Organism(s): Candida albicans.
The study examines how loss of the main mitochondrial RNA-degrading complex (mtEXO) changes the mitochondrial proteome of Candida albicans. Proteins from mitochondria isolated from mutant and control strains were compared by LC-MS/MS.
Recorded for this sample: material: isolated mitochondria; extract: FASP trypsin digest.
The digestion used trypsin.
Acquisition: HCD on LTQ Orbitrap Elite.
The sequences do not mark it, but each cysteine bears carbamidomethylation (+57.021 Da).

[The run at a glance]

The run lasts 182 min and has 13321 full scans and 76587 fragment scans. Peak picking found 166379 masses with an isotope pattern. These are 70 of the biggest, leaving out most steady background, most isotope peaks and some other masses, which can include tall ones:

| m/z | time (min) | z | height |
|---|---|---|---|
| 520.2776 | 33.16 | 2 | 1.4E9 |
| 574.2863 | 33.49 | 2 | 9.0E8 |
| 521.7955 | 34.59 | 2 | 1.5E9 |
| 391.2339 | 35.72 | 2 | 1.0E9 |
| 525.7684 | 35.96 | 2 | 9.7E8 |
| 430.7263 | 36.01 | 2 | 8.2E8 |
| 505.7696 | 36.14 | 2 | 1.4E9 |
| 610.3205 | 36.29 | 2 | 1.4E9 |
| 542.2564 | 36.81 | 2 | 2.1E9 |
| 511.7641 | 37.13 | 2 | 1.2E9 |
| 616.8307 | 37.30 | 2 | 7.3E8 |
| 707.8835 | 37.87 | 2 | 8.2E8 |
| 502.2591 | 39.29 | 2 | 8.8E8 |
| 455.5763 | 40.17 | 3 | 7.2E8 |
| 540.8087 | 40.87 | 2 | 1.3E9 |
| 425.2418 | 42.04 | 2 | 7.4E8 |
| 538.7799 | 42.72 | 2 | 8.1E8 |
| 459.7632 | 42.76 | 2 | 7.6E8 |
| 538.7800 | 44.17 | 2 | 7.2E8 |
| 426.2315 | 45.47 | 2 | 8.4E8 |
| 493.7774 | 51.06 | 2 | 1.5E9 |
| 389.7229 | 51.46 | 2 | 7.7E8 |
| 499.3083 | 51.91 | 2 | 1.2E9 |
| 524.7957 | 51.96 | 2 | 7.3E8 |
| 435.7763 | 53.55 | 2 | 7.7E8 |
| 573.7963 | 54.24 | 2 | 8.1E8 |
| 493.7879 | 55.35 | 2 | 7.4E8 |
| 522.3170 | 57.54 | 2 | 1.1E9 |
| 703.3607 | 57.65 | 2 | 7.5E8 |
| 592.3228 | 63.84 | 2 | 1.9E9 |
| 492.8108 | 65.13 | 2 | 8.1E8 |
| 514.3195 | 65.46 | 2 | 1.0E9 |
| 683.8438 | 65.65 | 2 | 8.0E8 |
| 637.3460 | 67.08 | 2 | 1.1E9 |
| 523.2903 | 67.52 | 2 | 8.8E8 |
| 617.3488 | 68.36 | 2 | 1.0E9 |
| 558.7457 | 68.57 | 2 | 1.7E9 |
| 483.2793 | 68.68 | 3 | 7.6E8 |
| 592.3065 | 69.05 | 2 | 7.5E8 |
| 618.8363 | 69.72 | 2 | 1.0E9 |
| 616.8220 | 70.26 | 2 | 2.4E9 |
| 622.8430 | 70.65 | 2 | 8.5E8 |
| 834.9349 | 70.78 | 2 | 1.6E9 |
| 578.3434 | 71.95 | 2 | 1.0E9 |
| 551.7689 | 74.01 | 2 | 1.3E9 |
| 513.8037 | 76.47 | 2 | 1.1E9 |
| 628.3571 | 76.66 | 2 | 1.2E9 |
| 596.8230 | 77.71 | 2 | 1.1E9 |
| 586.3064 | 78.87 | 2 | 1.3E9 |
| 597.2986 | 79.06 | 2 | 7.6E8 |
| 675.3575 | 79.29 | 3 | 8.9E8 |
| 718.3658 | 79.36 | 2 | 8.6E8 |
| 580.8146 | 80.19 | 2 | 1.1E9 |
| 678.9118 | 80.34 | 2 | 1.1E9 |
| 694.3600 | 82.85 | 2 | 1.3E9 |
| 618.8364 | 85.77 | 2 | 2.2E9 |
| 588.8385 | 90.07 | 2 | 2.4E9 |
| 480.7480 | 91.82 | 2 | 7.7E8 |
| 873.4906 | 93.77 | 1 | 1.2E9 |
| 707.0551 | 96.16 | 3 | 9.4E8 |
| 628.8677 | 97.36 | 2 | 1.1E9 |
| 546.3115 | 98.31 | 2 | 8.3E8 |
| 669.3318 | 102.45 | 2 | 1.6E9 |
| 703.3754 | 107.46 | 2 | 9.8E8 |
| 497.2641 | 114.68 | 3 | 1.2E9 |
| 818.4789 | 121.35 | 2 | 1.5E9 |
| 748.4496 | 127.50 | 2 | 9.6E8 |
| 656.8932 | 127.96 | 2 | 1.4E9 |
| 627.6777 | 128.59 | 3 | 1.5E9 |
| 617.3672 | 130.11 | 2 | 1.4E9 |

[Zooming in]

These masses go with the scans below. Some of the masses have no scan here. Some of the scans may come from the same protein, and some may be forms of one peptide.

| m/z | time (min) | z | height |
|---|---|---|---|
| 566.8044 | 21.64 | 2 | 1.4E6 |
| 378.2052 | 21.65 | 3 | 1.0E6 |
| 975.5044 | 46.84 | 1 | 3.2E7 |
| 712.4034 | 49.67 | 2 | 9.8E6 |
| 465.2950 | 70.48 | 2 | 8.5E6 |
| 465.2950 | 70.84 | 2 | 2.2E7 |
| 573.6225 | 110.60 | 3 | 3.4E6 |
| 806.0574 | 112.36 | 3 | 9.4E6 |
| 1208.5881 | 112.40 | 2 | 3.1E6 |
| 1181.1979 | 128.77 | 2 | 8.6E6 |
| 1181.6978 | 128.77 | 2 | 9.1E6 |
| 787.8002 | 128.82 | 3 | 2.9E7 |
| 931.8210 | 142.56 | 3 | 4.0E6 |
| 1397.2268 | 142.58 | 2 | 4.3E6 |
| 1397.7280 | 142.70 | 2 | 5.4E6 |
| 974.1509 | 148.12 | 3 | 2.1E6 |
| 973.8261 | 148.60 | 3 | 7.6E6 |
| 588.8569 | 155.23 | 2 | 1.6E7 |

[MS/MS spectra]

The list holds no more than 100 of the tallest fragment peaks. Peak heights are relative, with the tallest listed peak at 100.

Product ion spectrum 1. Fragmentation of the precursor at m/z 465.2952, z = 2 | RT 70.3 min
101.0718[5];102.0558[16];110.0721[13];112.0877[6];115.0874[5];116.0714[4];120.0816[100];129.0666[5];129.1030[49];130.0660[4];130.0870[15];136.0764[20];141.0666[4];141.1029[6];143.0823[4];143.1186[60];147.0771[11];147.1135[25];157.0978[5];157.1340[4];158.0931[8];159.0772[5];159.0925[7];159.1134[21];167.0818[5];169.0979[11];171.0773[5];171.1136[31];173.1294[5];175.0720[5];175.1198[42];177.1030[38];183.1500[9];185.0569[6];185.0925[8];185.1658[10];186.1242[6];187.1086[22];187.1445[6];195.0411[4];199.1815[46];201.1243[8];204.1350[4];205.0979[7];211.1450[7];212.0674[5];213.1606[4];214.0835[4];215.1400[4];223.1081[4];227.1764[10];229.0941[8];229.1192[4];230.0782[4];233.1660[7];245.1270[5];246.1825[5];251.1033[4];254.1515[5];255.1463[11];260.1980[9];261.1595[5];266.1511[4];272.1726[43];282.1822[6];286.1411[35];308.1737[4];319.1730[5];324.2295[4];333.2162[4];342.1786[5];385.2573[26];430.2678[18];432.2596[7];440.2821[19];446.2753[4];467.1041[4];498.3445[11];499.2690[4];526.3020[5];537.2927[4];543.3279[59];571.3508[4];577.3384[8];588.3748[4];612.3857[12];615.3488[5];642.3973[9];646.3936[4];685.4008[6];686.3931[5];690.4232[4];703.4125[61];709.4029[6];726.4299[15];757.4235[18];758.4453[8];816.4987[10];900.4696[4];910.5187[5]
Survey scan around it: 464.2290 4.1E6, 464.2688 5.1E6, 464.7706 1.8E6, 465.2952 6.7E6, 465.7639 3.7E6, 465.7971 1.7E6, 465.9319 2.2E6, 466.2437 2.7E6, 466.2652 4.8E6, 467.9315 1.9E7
Fragment assignments:
y1 +R 175.12
y3 +GS 319.17
y4 +L 432.26
y6 +TL 646.39
y7 +G 703.41
y8 +I 816.50
b2 +II 227.18
y1-NH3 158.09
y2-NH3 245.13
y7-H2O 685.40
y7-NH3 686.39
a2 199.18
immonium R-NH3 112.09
Possible sequences:
#1 IIGTLLGSR	near certain, 99%
Source protein: JAB1/MPN/MOV34 metalloenzyme domain-containing protein (CAALFM_C502660CA, Q5AG96)
Probable second peptide in the scan: GIDVPALSR (2+), giving b2 171.11, b3 286.14, y4 446.28, y5 543.33, y6 642.40, y7 757.42

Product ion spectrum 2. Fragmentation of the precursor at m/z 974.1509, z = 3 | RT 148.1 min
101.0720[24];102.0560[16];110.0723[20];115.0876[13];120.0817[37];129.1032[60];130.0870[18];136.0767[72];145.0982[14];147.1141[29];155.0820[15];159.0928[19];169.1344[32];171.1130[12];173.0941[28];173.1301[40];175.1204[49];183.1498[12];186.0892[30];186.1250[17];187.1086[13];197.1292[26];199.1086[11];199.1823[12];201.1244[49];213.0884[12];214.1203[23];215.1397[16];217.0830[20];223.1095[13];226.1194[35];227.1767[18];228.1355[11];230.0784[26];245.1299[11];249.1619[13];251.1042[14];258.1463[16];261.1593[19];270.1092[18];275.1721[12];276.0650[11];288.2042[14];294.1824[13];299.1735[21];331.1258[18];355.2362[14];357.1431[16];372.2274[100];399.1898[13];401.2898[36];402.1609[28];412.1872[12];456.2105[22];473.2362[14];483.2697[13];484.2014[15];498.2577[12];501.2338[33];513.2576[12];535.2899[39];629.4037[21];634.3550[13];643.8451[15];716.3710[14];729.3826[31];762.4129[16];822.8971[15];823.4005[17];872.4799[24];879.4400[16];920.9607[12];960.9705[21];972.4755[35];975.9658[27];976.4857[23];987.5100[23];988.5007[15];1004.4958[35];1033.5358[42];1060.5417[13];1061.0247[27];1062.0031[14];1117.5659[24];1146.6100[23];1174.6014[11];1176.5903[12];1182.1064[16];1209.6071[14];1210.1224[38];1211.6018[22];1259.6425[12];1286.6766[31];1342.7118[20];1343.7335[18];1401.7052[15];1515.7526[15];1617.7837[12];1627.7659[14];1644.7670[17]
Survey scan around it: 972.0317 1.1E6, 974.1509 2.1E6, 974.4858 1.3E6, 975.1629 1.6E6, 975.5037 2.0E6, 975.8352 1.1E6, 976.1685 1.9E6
Fragment assignments:
y1 +R 175.12
y2 +L 288.20
y3 +L 401.29
y5 +ID 629.40
y7 +QD 872.48
y8 +D 987.51
y11 +GNK 1286.68
y11²⁺ 643.85
y12 +N[Deamidated] 1401.71
y13 +N 1515.75
y14 +E 1644.77
y14²⁺ 822.90
y15²⁺ +I 879.44
y16²⁺ +Y 960.97
y17²⁺ +S 1004.50
y18²⁺ +L 1061.02
y19²⁺ +L 1117.57
y21²⁺ +GQ 1210.12
y22²⁺ +V 1259.64
b2 +AT 173.09
b4 +DN 402.16
b5 +V 501.23
y14-NH3 1627.77
b2-H2O 155.08
b3-H2O 270.11
b5-NH3 484.20
a2 145.10
a5 473.24
internal-GQL 299.17
internal-TDN 331.13
internal-QLL 355.24
immonium Q 101.07
immonium E 102.06
immonium Y 136.08
y14²⁺ iso1 823.40
Possible sequences:
#1 ATDNVGQLLSYIENN[Deamidated]GNKDQDIDLLR at M+1	very likely, 90%
Source protein: JAB1/MPN/MOV34 metalloenzyme domain-containing protein (CAALFM_C502660CA, Q5AG96)

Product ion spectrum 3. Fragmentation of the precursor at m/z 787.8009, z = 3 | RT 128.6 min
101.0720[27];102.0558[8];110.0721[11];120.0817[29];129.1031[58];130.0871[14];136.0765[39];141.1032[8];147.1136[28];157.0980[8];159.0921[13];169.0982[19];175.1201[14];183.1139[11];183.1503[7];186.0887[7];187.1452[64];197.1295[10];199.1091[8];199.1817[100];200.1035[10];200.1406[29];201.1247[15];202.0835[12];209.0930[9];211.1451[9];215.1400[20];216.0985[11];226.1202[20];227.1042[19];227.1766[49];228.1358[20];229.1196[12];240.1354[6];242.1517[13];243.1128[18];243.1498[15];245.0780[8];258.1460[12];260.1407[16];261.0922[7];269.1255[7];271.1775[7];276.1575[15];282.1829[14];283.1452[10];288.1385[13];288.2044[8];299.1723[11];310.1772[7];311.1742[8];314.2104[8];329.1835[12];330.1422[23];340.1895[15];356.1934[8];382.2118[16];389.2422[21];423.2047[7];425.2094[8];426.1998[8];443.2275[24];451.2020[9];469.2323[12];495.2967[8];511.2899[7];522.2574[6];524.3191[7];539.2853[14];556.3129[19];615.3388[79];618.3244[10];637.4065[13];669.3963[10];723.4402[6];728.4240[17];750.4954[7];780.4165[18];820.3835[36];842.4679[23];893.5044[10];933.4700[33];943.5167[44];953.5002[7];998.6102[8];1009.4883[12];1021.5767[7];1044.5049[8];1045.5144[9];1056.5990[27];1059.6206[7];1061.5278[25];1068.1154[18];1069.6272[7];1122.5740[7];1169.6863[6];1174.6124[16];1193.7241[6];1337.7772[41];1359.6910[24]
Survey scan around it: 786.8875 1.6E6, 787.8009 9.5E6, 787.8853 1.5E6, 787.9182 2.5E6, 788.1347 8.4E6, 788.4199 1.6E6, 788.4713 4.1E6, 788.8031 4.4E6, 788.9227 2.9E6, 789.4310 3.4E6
Fragment assignments:
y1 +K 147.11
y2 +E 276.16
y3 +L 389.24
y5 +PE 615.34
y6 +L 728.42
y7 +N 842.47
y8 +T 943.52
y9 +L 1056.60
y10 +I 1169.69
y12 +PA 1337.78
y19²⁺ 1068.12
b2 +LL 227.18
b3 +S 314.21
b5 +NQ 556.31
b6 +L 669.40
y1-H2O 129.10
y1-NH3 130.09
y2-H2O 258.15
b5-NH3 539.29
a2 199.18
internal-PAI 282.18
internal-SNQ 330.14
internal-LPE 340.19
internal-NQL 356.19
internal-LSNQ 443.23
internal-PELE 469.23
immonium Q 101.07
immonium E 102.06
Possible sequences:
#1 LLSNQLLNKPAILTNLPELEK	near certain, 99%
Source protein: JAB1/MPN/MOV34 metalloenzyme domain-containing protein (CAALFM_C502660CA, Q5AG96)
Probable second peptide in the scan: TIGGALQISDNSELR (2+), giving y1 175.12, b2 215.14, y2 288.20, b4 329.18, y5 618.32, y7 820.38, y8 933.47, y9 1061.53, y10 1174.61, y13 1359.69

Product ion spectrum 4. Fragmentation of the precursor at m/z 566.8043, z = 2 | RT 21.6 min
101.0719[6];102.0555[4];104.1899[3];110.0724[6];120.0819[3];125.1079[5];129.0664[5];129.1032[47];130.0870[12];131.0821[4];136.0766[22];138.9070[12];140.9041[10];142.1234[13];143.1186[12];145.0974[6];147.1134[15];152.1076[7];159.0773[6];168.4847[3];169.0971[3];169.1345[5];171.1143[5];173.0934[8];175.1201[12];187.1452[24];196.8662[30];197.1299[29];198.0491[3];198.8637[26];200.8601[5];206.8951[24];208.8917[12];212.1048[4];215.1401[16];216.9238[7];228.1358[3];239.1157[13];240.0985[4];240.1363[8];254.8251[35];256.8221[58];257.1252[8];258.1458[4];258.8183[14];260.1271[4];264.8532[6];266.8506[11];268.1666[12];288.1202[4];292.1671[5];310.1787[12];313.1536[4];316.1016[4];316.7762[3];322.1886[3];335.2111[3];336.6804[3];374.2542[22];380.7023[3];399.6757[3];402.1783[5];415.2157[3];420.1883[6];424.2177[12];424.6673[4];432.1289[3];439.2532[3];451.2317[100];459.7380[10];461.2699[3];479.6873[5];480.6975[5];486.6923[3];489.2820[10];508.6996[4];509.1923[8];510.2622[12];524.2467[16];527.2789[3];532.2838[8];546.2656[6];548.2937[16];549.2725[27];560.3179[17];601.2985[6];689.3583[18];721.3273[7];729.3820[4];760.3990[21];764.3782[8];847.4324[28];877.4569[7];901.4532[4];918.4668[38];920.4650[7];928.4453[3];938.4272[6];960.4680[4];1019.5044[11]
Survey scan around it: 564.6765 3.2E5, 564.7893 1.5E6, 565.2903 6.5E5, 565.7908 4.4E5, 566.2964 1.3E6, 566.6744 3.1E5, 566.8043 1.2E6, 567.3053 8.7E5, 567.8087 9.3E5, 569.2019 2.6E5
Fragment assignments:
y1 +R 175.12
y3 +KA 374.25
y4 +D 489.28
y5 +A 560.32
y6 +E 689.36
y7 +A 760.40
y7²⁺ 380.70
y8 +S 847.43
y8²⁺ 424.22
y9 +A 918.47
y9²⁺ 459.74
y10²⁺ +T 510.26
b2 +LT 215.14
y8-H2O²⁺ 415.22
b2-H2O 197.13
b3-H2O 268.17
a2 187.15
internal-TAS 260.13
internal-SAE 288.12
immonium E 102.06
Possible sequences:
#1 LTASAEADKAR	near certain, 99%
Source protein: JAB1/MPN/MOV34 metalloenzyme domain-containing protein (CAALFM_C502660CA, Q5AG96)

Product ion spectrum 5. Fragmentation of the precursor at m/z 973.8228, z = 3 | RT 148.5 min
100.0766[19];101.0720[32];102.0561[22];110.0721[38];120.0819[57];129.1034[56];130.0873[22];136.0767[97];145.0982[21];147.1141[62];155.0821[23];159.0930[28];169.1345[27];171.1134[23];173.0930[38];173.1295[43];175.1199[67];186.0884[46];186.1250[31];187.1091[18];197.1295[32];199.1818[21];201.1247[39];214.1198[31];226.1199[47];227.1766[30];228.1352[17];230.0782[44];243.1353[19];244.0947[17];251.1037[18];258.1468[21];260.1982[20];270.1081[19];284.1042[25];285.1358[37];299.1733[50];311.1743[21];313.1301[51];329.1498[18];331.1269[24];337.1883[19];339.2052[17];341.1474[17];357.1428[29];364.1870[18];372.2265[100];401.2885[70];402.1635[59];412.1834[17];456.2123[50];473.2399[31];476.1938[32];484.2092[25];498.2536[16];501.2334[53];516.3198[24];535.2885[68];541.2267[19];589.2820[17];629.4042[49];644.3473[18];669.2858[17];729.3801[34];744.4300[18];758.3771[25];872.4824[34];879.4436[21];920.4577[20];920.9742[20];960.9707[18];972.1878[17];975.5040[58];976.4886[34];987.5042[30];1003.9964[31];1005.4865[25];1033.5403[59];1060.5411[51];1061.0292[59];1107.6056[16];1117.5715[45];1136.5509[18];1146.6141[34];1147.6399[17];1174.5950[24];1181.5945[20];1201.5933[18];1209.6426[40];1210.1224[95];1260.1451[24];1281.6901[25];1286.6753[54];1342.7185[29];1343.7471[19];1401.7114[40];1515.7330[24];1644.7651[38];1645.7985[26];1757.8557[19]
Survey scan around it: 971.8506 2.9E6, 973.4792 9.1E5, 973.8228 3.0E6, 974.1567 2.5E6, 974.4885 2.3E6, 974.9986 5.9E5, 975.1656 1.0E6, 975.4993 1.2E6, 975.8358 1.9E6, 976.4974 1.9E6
Fragment assignments:
y1 +R 175.12
y3 +LL 401.29
y4 +D 516.32
y5 +I 629.40
y6 +D 744.43
y7 +Q 872.48
y8 +D 987.50
y11 +GNK 1286.68
y12 +N[Deamidated] 1401.71
y13 +N 1515.73
y13²⁺ 758.38
y14 +E 1644.77
y15 +I 1757.86
y15²⁺ 879.44
y16²⁺ +Y 960.97
y18²⁺ +LS 1061.03
y19²⁺ +L 1117.57
y20²⁺ +Q 1181.59
y21²⁺ +G 1210.12
b2 +AT 173.09
b4 +DN 402.16
b5 +V 501.23
y21-NH3²⁺ 1201.59
b2-H2O 155.08
b3-H2O 270.11
b5-NH3 484.21
b6-NH3 541.23
b7-NH3 669.29
a2 145.10
a5 473.24
internal-GQL 299.17
internal-DNV 329.15
internal-TDN 331.13
internal-LSY 364.19
immonium Q 101.07
immonium E 102.06
immonium Y 136.08
Possible sequences:
#1 ATDNVGQLLSYIENN[Deamidated]GNKDQDIDLLR	very likely, 95%
Source protein: JAB1/MPN/MOV34 metalloenzyme domain-containing protein (CAALFM_C502660CA, Q5AG96)

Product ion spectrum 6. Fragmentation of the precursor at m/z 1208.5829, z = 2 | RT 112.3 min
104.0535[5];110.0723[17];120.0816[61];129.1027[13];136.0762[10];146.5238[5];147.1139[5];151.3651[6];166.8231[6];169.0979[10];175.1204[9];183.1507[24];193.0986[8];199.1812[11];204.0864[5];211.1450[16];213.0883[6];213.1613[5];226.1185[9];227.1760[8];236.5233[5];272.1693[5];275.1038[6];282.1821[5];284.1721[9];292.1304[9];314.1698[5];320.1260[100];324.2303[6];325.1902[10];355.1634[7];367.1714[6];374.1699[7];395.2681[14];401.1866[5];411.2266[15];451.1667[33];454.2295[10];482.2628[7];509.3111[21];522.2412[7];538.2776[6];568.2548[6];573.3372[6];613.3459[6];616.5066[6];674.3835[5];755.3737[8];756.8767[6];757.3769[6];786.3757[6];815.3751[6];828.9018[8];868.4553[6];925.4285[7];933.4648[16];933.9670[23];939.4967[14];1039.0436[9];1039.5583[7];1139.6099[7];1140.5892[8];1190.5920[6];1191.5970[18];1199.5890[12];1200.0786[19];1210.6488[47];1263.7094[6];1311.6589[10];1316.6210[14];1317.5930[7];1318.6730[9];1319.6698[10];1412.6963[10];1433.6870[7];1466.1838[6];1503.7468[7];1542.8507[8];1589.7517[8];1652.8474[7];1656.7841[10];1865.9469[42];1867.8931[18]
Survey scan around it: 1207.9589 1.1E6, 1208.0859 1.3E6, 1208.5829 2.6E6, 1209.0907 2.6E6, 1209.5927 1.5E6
Fragment assignments:
y1 +K 147.11
y2 +H 284.17
y6 755.37
y7 +I 868.46
y8 +A 939.50
y10 +SI 1139.61
y12 +GD 1311.66
y13 +T 1412.70
y17 1865.95
y17²⁺ 933.46
b3 +DGF 320.13
b4 +M 451.17
y1-H2O 129.10
a3 292.13
precursor-NH3²⁺ 1199.59
internal-AIE 314.17
internal-PIN 325.19
internal-PINE 454.23
immonium M 104.05
immonium H 110.07
immonium F 120.08
y17²⁺ iso1 933.97
Possible sequences:
#1 DGFMVPINETGDSIAIEDQVHK at M+1	near certain, 98%
Source protein: JAB1/MPN/MOV34 metalloenzyme domain-containing protein (CAALFM_C502660CA, Q5AG96)

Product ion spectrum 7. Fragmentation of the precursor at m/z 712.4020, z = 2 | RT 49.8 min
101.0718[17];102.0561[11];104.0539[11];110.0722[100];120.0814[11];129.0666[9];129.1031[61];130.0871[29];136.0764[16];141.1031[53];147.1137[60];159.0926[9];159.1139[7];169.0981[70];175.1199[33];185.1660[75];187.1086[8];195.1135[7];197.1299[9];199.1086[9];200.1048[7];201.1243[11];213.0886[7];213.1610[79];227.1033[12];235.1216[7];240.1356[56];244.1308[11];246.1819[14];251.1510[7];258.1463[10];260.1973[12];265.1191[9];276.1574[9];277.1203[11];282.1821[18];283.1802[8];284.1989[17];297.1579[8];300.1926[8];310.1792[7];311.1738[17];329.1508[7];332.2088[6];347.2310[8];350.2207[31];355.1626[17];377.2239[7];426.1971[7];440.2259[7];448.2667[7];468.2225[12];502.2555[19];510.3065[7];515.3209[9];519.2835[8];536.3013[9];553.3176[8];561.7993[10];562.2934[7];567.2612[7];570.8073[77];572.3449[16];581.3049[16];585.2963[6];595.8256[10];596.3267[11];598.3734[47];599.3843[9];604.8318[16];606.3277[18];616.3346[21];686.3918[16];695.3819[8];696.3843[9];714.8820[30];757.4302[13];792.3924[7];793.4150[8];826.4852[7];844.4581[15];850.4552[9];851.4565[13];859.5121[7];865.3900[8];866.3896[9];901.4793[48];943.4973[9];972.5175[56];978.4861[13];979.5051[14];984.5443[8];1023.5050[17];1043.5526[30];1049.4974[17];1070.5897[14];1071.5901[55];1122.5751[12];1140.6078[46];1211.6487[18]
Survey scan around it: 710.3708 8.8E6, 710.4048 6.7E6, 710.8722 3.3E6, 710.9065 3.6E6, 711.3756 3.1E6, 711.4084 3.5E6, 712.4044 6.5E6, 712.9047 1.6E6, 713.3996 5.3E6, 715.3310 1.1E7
Fragment assignments:
y1 +K 147.11
y2 +I 260.20
y3 +S 347.23
y5 +PA 515.32
y6 +G 572.34
y7 +N 686.39
y8 +A 757.43
y9 +S 844.46
y10 +G 901.48
y11 +A 972.52
y12 +A 1043.55
y13 +P 1140.61
y13²⁺ 570.81
y14 +A 1211.65
y14²⁺ 606.33
b2 +VI 213.16
b3 +A 284.20
y1-H2O 129.10
y1-NH3 130.09
y13-H2O²⁺ 561.80
y13-NH3²⁺ 562.29
a2 185.17
internal-AAG 200.10
internal-APA 240.14
internal-IAP 282.18
internal-PAAG 297.16
internal-APAA 311.17
Possible sequences:
#1 VIAPAAGSANGPASIK	near certain, 99%
Source protein: JAB1/MPN/MOV34 metalloenzyme domain-containing protein (CAALFM_C502660CA, Q5AG96)

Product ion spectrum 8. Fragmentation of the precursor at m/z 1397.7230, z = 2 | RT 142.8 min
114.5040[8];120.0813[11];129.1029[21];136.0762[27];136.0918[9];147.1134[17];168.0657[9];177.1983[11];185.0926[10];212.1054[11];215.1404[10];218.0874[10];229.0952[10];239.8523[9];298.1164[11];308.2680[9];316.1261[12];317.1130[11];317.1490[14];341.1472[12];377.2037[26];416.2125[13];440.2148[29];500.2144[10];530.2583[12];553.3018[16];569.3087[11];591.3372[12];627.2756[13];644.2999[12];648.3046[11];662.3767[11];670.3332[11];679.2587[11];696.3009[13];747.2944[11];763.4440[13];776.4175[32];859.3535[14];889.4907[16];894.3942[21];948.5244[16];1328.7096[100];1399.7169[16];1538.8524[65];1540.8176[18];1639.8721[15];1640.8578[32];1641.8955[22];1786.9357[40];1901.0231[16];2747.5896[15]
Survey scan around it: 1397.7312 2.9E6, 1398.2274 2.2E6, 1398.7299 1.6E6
Fragment assignments:
y1 +K 147.11
y3 +TE 377.20
y5 +TI 591.34
y6 +A 662.38
y7 +N 776.42
y8 +I 889.49
y12 1328.71
y14 +PI 1538.85
y15 +T 1639.87
y16 +F 1786.94
b3 +TTN 317.15
b4 +V 416.21
b5 +N 530.26
b6 +N 644.30
b8 +SY 894.39
y1-H2O 129.10
b2-H2O 185.09
b6-NH3 627.28
internal-PN 212.11
internal-TI 215.14
internal-NN 229.10
internal-NNS-H2O 298.12
internal-NNS 316.13
internal-PNE 341.15
internal-PNEV 440.21
internal-PNEVI 553.30
immonium F 120.08
immonium Y 136.08
Possible sequences:
#1 TTNVNNSYIFTPIPNEVINATITEK at M+1	near certain, 99%
Source protein: JAB1/MPN/MOV34 metalloenzyme domain-containing protein (CAALFM_C502660CA, Q5AG96)

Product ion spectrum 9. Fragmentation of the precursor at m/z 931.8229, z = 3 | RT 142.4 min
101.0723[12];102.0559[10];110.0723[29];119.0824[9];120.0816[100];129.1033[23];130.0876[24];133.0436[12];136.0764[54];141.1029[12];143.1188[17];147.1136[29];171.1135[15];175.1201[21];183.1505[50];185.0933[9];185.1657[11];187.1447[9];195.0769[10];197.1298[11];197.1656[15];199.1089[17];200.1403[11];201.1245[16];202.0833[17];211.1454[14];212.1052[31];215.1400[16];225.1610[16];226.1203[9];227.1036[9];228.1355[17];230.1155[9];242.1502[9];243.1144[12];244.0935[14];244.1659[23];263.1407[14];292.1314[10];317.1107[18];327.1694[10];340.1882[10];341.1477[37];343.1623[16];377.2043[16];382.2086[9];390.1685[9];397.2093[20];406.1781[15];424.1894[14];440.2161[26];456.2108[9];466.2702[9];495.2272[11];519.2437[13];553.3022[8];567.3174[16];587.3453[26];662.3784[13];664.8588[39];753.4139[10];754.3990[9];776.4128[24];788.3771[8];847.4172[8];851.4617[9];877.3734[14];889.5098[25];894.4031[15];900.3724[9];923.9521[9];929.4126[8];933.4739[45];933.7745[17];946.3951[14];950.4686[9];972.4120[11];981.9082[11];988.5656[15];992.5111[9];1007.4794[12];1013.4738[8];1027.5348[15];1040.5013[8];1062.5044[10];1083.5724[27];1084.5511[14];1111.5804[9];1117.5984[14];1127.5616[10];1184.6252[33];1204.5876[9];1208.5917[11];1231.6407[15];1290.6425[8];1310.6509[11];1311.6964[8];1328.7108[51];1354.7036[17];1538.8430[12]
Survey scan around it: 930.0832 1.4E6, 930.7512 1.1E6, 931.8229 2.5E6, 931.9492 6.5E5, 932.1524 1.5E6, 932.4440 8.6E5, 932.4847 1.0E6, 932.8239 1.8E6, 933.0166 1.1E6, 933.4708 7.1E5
Fragment assignments:
y1 +K 147.11
y3 +TE 377.20
y6 +ATI 662.38
y7 +N 776.41
y8 +I 889.51
y9 +V 988.57
y10 +E 1117.60
y11 +N 1231.64
y12 +P 1328.71
y12²⁺ 664.86
y14 +PI 1538.84
b8 894.40
b9 +I 1007.48
y1-H2O 129.10
y1-NH3 130.09
y12-NH3 1311.70
b2-H2O 185.09
b8-NH3 877.37
internal-PNE 341.15
internal-NEV 343.16
internal-PNEV 440.22
internal-PNEVI 553.30
immonium E 102.06
immonium F 120.08
immonium Y 136.08
Possible sequences:
#1 TTNVNNSYIFTPIPNEVINATITEK	near certain, 99%
Source protein: JAB1/MPN/MOV34 metalloenzyme domain-containing protein (CAALFM_C502660CA, Q5AG96)

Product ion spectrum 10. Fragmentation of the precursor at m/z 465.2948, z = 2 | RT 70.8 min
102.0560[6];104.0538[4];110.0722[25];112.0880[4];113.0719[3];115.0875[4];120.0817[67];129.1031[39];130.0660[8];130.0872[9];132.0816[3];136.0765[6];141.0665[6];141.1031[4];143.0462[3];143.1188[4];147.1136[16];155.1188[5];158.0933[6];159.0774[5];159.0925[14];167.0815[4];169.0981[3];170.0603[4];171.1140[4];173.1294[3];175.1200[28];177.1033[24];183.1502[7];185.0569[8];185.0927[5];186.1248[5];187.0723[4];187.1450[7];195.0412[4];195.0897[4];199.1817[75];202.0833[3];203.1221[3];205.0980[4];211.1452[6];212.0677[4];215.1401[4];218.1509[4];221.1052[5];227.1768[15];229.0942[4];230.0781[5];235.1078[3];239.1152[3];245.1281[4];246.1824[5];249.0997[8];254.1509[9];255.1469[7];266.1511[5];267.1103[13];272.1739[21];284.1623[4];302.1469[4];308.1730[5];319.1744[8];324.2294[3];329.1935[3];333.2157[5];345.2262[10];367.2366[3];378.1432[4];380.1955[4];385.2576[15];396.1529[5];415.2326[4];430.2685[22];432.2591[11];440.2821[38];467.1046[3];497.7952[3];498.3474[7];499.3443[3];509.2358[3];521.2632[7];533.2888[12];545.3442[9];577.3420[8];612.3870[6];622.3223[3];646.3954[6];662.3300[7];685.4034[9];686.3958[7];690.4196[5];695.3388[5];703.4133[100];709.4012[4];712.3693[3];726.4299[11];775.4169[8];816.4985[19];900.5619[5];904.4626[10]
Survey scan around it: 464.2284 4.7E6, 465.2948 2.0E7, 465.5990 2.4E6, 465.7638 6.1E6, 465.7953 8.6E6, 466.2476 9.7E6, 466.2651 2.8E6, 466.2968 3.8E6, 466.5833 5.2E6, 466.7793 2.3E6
Same precursor as scan 1. The peaks in common include scan 1's b2, y1, y3, y4, y6, y7 and y8.
Fragment assignments:
y1 +R 175.12
y3 +GS 319.17
y4 +L 432.26
y5 +L 545.34
y6 +T 646.40
y7 +G 703.41
y8 +I 816.50
b2 +II 227.18
y1-NH3 158.09
y2-NH3 245.13
y3-NH3 302.15
y4-NH3 415.23
y7-H2O 685.40
b4-H2O 367.24
a2 199.18
immonium R-NH3 112.09
Possible sequences:
#1 IIGTLLGSR	near certain, 99%
Source protein: JAB1/MPN/MOV34 metalloenzyme domain-containing protein (CAALFM_C502660CA, Q5AG96)

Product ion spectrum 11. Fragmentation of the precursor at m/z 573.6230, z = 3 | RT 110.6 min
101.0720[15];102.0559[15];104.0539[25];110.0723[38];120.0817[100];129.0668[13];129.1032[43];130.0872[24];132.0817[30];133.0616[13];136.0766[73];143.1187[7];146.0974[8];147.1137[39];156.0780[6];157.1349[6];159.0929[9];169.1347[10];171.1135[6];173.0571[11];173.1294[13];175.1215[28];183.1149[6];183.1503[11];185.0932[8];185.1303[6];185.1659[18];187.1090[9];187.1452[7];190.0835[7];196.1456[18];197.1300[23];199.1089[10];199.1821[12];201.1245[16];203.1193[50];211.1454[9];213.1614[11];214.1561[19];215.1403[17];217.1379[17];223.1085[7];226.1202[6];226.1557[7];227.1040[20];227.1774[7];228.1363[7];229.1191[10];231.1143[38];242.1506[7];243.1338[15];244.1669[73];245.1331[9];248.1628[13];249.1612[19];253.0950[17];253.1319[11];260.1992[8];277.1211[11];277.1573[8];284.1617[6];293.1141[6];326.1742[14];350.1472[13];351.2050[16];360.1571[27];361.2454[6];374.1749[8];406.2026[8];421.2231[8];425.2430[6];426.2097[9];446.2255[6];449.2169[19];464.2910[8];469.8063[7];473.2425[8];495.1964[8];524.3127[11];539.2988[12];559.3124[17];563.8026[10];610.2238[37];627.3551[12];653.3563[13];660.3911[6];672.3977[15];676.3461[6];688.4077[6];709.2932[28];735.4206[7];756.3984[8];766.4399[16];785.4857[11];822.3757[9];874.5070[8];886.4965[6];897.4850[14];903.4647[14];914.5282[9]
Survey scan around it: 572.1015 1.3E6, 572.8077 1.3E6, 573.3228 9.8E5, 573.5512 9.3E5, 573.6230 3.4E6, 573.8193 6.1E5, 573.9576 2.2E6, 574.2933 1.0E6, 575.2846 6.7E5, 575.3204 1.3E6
Fragment assignments:
y1 +K 147.11
y2 +T 248.16
y3 +L 361.25
y4 +Y 524.31
y5 +E 653.36
y6 +I 766.44
y7 +M 897.49
b2 +DH 253.10
b4 +NQ 495.20
b5 +D 610.22
b6 +V 709.29
b7 +I 822.38
y1-H2O 129.10
y1-NH3 130.09
internal-MIE 374.17
internal-IEY 406.20
immonium Q 101.07
immonium E 102.06
immonium M 104.05
immonium H 110.07
immonium Y 136.08
Possible sequences:
#1 DHNQDVIMIEYLTK	near certain, 99%
Source protein: JAB1/MPN/MOV34 metalloenzyme domain-containing protein (CAALFM_C502660CA, Q5AG96)

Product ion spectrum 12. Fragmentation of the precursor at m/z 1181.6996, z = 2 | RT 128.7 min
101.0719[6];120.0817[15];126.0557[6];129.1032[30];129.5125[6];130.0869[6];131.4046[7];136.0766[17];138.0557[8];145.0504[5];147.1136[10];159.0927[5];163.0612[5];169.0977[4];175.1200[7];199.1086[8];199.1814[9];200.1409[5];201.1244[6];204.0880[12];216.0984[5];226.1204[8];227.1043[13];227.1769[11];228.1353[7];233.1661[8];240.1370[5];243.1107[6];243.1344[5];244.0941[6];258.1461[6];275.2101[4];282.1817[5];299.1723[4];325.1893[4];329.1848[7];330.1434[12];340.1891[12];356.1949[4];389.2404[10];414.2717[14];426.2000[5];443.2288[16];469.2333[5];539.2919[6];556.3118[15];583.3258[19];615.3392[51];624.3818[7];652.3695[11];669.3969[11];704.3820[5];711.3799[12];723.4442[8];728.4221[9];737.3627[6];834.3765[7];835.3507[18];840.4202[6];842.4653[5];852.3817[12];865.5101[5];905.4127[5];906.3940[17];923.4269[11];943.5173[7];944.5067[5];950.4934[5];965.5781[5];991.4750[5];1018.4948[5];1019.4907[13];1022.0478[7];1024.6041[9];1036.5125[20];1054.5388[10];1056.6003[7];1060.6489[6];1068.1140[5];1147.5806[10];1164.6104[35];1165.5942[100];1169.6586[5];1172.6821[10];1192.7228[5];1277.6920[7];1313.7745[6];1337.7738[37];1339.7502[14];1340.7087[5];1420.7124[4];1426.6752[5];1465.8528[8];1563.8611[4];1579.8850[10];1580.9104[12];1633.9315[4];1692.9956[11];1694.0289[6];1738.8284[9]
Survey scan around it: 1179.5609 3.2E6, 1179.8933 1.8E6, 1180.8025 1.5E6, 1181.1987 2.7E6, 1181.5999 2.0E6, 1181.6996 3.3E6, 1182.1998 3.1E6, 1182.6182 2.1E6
Fragment assignments:
y1 +K 147.11
y3 +LE 389.24
y5 +PE 615.34
y6 +L 728.42
y7 +N 842.47
y8 +T 943.52
y9 +L 1056.60
y12 +PAI 1337.77
y13 +K 1465.85
y15 +LN 1693.00
y19²⁺ 1068.11
b2 +LL 227.18
b5 +SNQ 556.31
b6 +L 669.40
b11 1192.72
y1-H2O 129.10
y1-NH3 130.09
y2-H2O 258.15
b5-NH3 539.29
b6-NH3 652.37
b16-NH3²⁺ 865.51
a2 199.18
precursor-NH3²⁺ 1172.68
internal-PAI 282.18
internal-NLP 325.19
internal-LTN 329.18
internal-SNQ 330.14
internal-LPE 340.19
internal-NQL 356.19
internal-LSNQ 443.23
internal-PELE 469.23
immonium Q 101.07
Possible sequences:
#1 LLSNQLLNKPAILTNLPELEK at M+1	near certain, 99%
Source protein: JAB1/MPN/MOV34 metalloenzyme domain-containing protein (CAALFM_C502660CA, Q5AG96)

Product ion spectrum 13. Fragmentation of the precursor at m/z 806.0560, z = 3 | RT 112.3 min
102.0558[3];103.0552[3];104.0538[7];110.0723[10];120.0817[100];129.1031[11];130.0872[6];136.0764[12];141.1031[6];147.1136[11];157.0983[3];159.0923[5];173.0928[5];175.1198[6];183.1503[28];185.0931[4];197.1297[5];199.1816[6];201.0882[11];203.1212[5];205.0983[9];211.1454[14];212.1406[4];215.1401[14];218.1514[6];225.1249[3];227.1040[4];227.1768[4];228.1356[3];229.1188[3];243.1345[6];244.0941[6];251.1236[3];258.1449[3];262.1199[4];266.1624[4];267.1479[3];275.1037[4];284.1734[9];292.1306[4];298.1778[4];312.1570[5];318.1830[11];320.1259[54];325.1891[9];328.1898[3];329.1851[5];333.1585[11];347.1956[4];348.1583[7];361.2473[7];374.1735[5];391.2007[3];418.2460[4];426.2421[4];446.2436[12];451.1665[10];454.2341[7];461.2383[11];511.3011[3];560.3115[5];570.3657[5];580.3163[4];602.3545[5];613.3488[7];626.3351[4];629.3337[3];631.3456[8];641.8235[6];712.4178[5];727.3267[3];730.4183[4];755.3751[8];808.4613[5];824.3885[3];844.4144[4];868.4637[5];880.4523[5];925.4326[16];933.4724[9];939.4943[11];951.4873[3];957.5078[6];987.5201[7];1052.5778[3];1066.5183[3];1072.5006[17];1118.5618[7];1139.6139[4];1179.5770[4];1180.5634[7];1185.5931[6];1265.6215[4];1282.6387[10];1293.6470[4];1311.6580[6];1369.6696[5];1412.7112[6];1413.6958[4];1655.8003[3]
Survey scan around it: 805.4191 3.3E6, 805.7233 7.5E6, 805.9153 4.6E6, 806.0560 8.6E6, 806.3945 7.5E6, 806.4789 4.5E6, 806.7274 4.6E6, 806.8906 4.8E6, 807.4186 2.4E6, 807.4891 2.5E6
Fragment assignments:
y1 +K 147.11
y2 +H 284.17
y4 +QV 511.30
y5 +D 626.34
y6 +E 755.38
y7 +I 868.46
y8 +A 939.49
y9 +I 1052.58
y10 +S 1139.61
y12 +GD 1311.66
y13 +T 1412.71
y15 +NE 1655.80
y17²⁺ +PI 933.47
b3 +DGF 320.13
b4 +M 451.17
y1-H2O 129.10
y1-NH3 130.09
y2-H2O 266.16
y2-NH3 267.15
y12-H2O 1293.65
a3 292.13
internal-PIN 325.19
internal-PINE 454.23
immonium E 102.06
immonium M 104.05
immonium H 110.07
immonium F 120.08
Possible sequences:
#1 DGFMVPINETGDSIAIEDQVHK at M+1	near certain, 98%
Source protein: JAB1/MPN/MOV34 metalloenzyme domain-containing protein (CAALFM_C502660CA, Q5AG96)

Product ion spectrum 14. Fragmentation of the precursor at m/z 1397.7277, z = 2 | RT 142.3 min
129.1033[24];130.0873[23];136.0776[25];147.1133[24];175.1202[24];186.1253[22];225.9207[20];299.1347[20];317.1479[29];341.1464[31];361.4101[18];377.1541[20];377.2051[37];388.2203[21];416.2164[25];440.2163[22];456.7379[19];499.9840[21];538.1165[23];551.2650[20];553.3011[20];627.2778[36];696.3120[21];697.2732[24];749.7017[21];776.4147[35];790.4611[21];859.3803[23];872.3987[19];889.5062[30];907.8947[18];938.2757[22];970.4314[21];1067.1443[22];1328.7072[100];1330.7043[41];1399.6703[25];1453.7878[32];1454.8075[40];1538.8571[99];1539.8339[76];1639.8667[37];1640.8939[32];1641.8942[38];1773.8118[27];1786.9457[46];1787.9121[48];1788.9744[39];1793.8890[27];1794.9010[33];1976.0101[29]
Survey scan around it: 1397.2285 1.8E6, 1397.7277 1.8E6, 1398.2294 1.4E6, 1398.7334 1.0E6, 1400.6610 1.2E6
Fragment assignments:
y1 +K 147.11
y3 +TE 377.21
y7 776.41
y8 +I 889.51
y12 1328.71
y14 +PI 1538.86
y15 +T 1639.87
y16 +F 1786.95
b3 +TTN 317.15
b4 +V 416.22
y1-H2O 129.10
y1-NH3 130.09
b3-H2O 299.13
b6-NH3 627.28
a4 388.22
internal-PNE 341.15
internal-PNEV 440.22
internal-PNEVI 553.30
immonium Y 136.08
Possible sequences:
#1 TTNVNNSYIFTPIPNEVINATITEK at M+1	very likely, 90%
Source protein: JAB1/MPN/MOV34 metalloenzyme domain-containing protein (CAALFM_C502660CA, Q5AG96)

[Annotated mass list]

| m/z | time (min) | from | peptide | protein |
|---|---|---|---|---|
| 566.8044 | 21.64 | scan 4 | LTASAEADKAR | JAB1/MPN/MOV34 metalloenzyme domain-containing protein (Q5AG96) |
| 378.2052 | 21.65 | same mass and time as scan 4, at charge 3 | LTASAEADKAR | JAB1/MPN/MOV34 metalloenzyme domain-containing protein (Q5AG96) |
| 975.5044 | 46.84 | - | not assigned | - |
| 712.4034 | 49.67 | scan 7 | VIAPAAGSANGPASIK | JAB1/MPN/MOV34 metalloenzyme domain-containing protein (Q5AG96) |
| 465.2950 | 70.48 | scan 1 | IIGTLLGSR | JAB1/MPN/MOV34 metalloenzyme domain-containing protein (Q5AG96) |
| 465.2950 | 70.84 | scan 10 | IIGTLLGSR | JAB1/MPN/MOV34 metalloenzyme domain-containing protein (Q5AG96) |
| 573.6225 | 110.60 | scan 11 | DHNQDVIMIEYLTK | JAB1/MPN/MOV34 metalloenzyme domain-containing protein (Q5AG96) |
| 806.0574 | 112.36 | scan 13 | DGFMVPINETGDSIAIEDQVHK at M+1 | JAB1/MPN/MOV34 metalloenzyme domain-containing protein (Q5AG96) |
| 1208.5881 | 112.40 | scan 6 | DGFMVPINETGDSIAIEDQVHK at M+1 | JAB1/MPN/MOV34 metalloenzyme domain-containing protein (Q5AG96) |
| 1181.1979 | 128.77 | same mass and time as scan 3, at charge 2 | LLSNQLLNKPAILTNLPELEK | JAB1/MPN/MOV34 metalloenzyme domain-containing protein (Q5AG96) |
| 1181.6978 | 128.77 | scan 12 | LLSNQLLNKPAILTNLPELEK at M+1 | JAB1/MPN/MOV34 metalloenzyme domain-containing protein (Q5AG96) |
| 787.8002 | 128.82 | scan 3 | LLSNQLLNKPAILTNLPELEK | JAB1/MPN/MOV34 metalloenzyme domain-containing protein (Q5AG96) |
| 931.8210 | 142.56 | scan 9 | TTNVNNSYIFTPIPNEVINATITEK | JAB1/MPN/MOV34 metalloenzyme domain-containing protein (Q5AG96) |
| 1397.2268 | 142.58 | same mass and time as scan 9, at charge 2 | TTNVNNSYIFTPIPNEVINATITEK | JAB1/MPN/MOV34 metalloenzyme domain-containing protein (Q5AG96) |
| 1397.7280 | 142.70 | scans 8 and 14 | TTNVNNSYIFTPIPNEVINATITEK at M+1 | JAB1/MPN/MOV34 metalloenzyme domain-containing protein (Q5AG96) |
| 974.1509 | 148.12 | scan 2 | ATDNVGQLLSYIENN[Deamidated]GNKDQDIDLLR at M+1 | JAB1/MPN/MOV34 metalloenzyme domain-containing protein (Q5AG96) |
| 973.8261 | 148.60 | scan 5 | ATDNVGQLLSYIENN[Deamidated]GNKDQDIDLLR | JAB1/MPN/MOV34 metalloenzyme domain-containing protein (Q5AG96) |
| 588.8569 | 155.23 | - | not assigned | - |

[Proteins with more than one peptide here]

- Scans 1, 2, 3, 4, 5, 6, 7, 8, 9, 10, 11, 12, 13 and 14: 8 peptides of JAB1/MPN/MOV34 metalloenzyme domain-containing protein (CAALFM_C502660CA, Q5AG96). These scans cover residues 15-30, 52-60, 71-92, 181-205, 250-296, 300-313 and 325-335 of its 335 residues.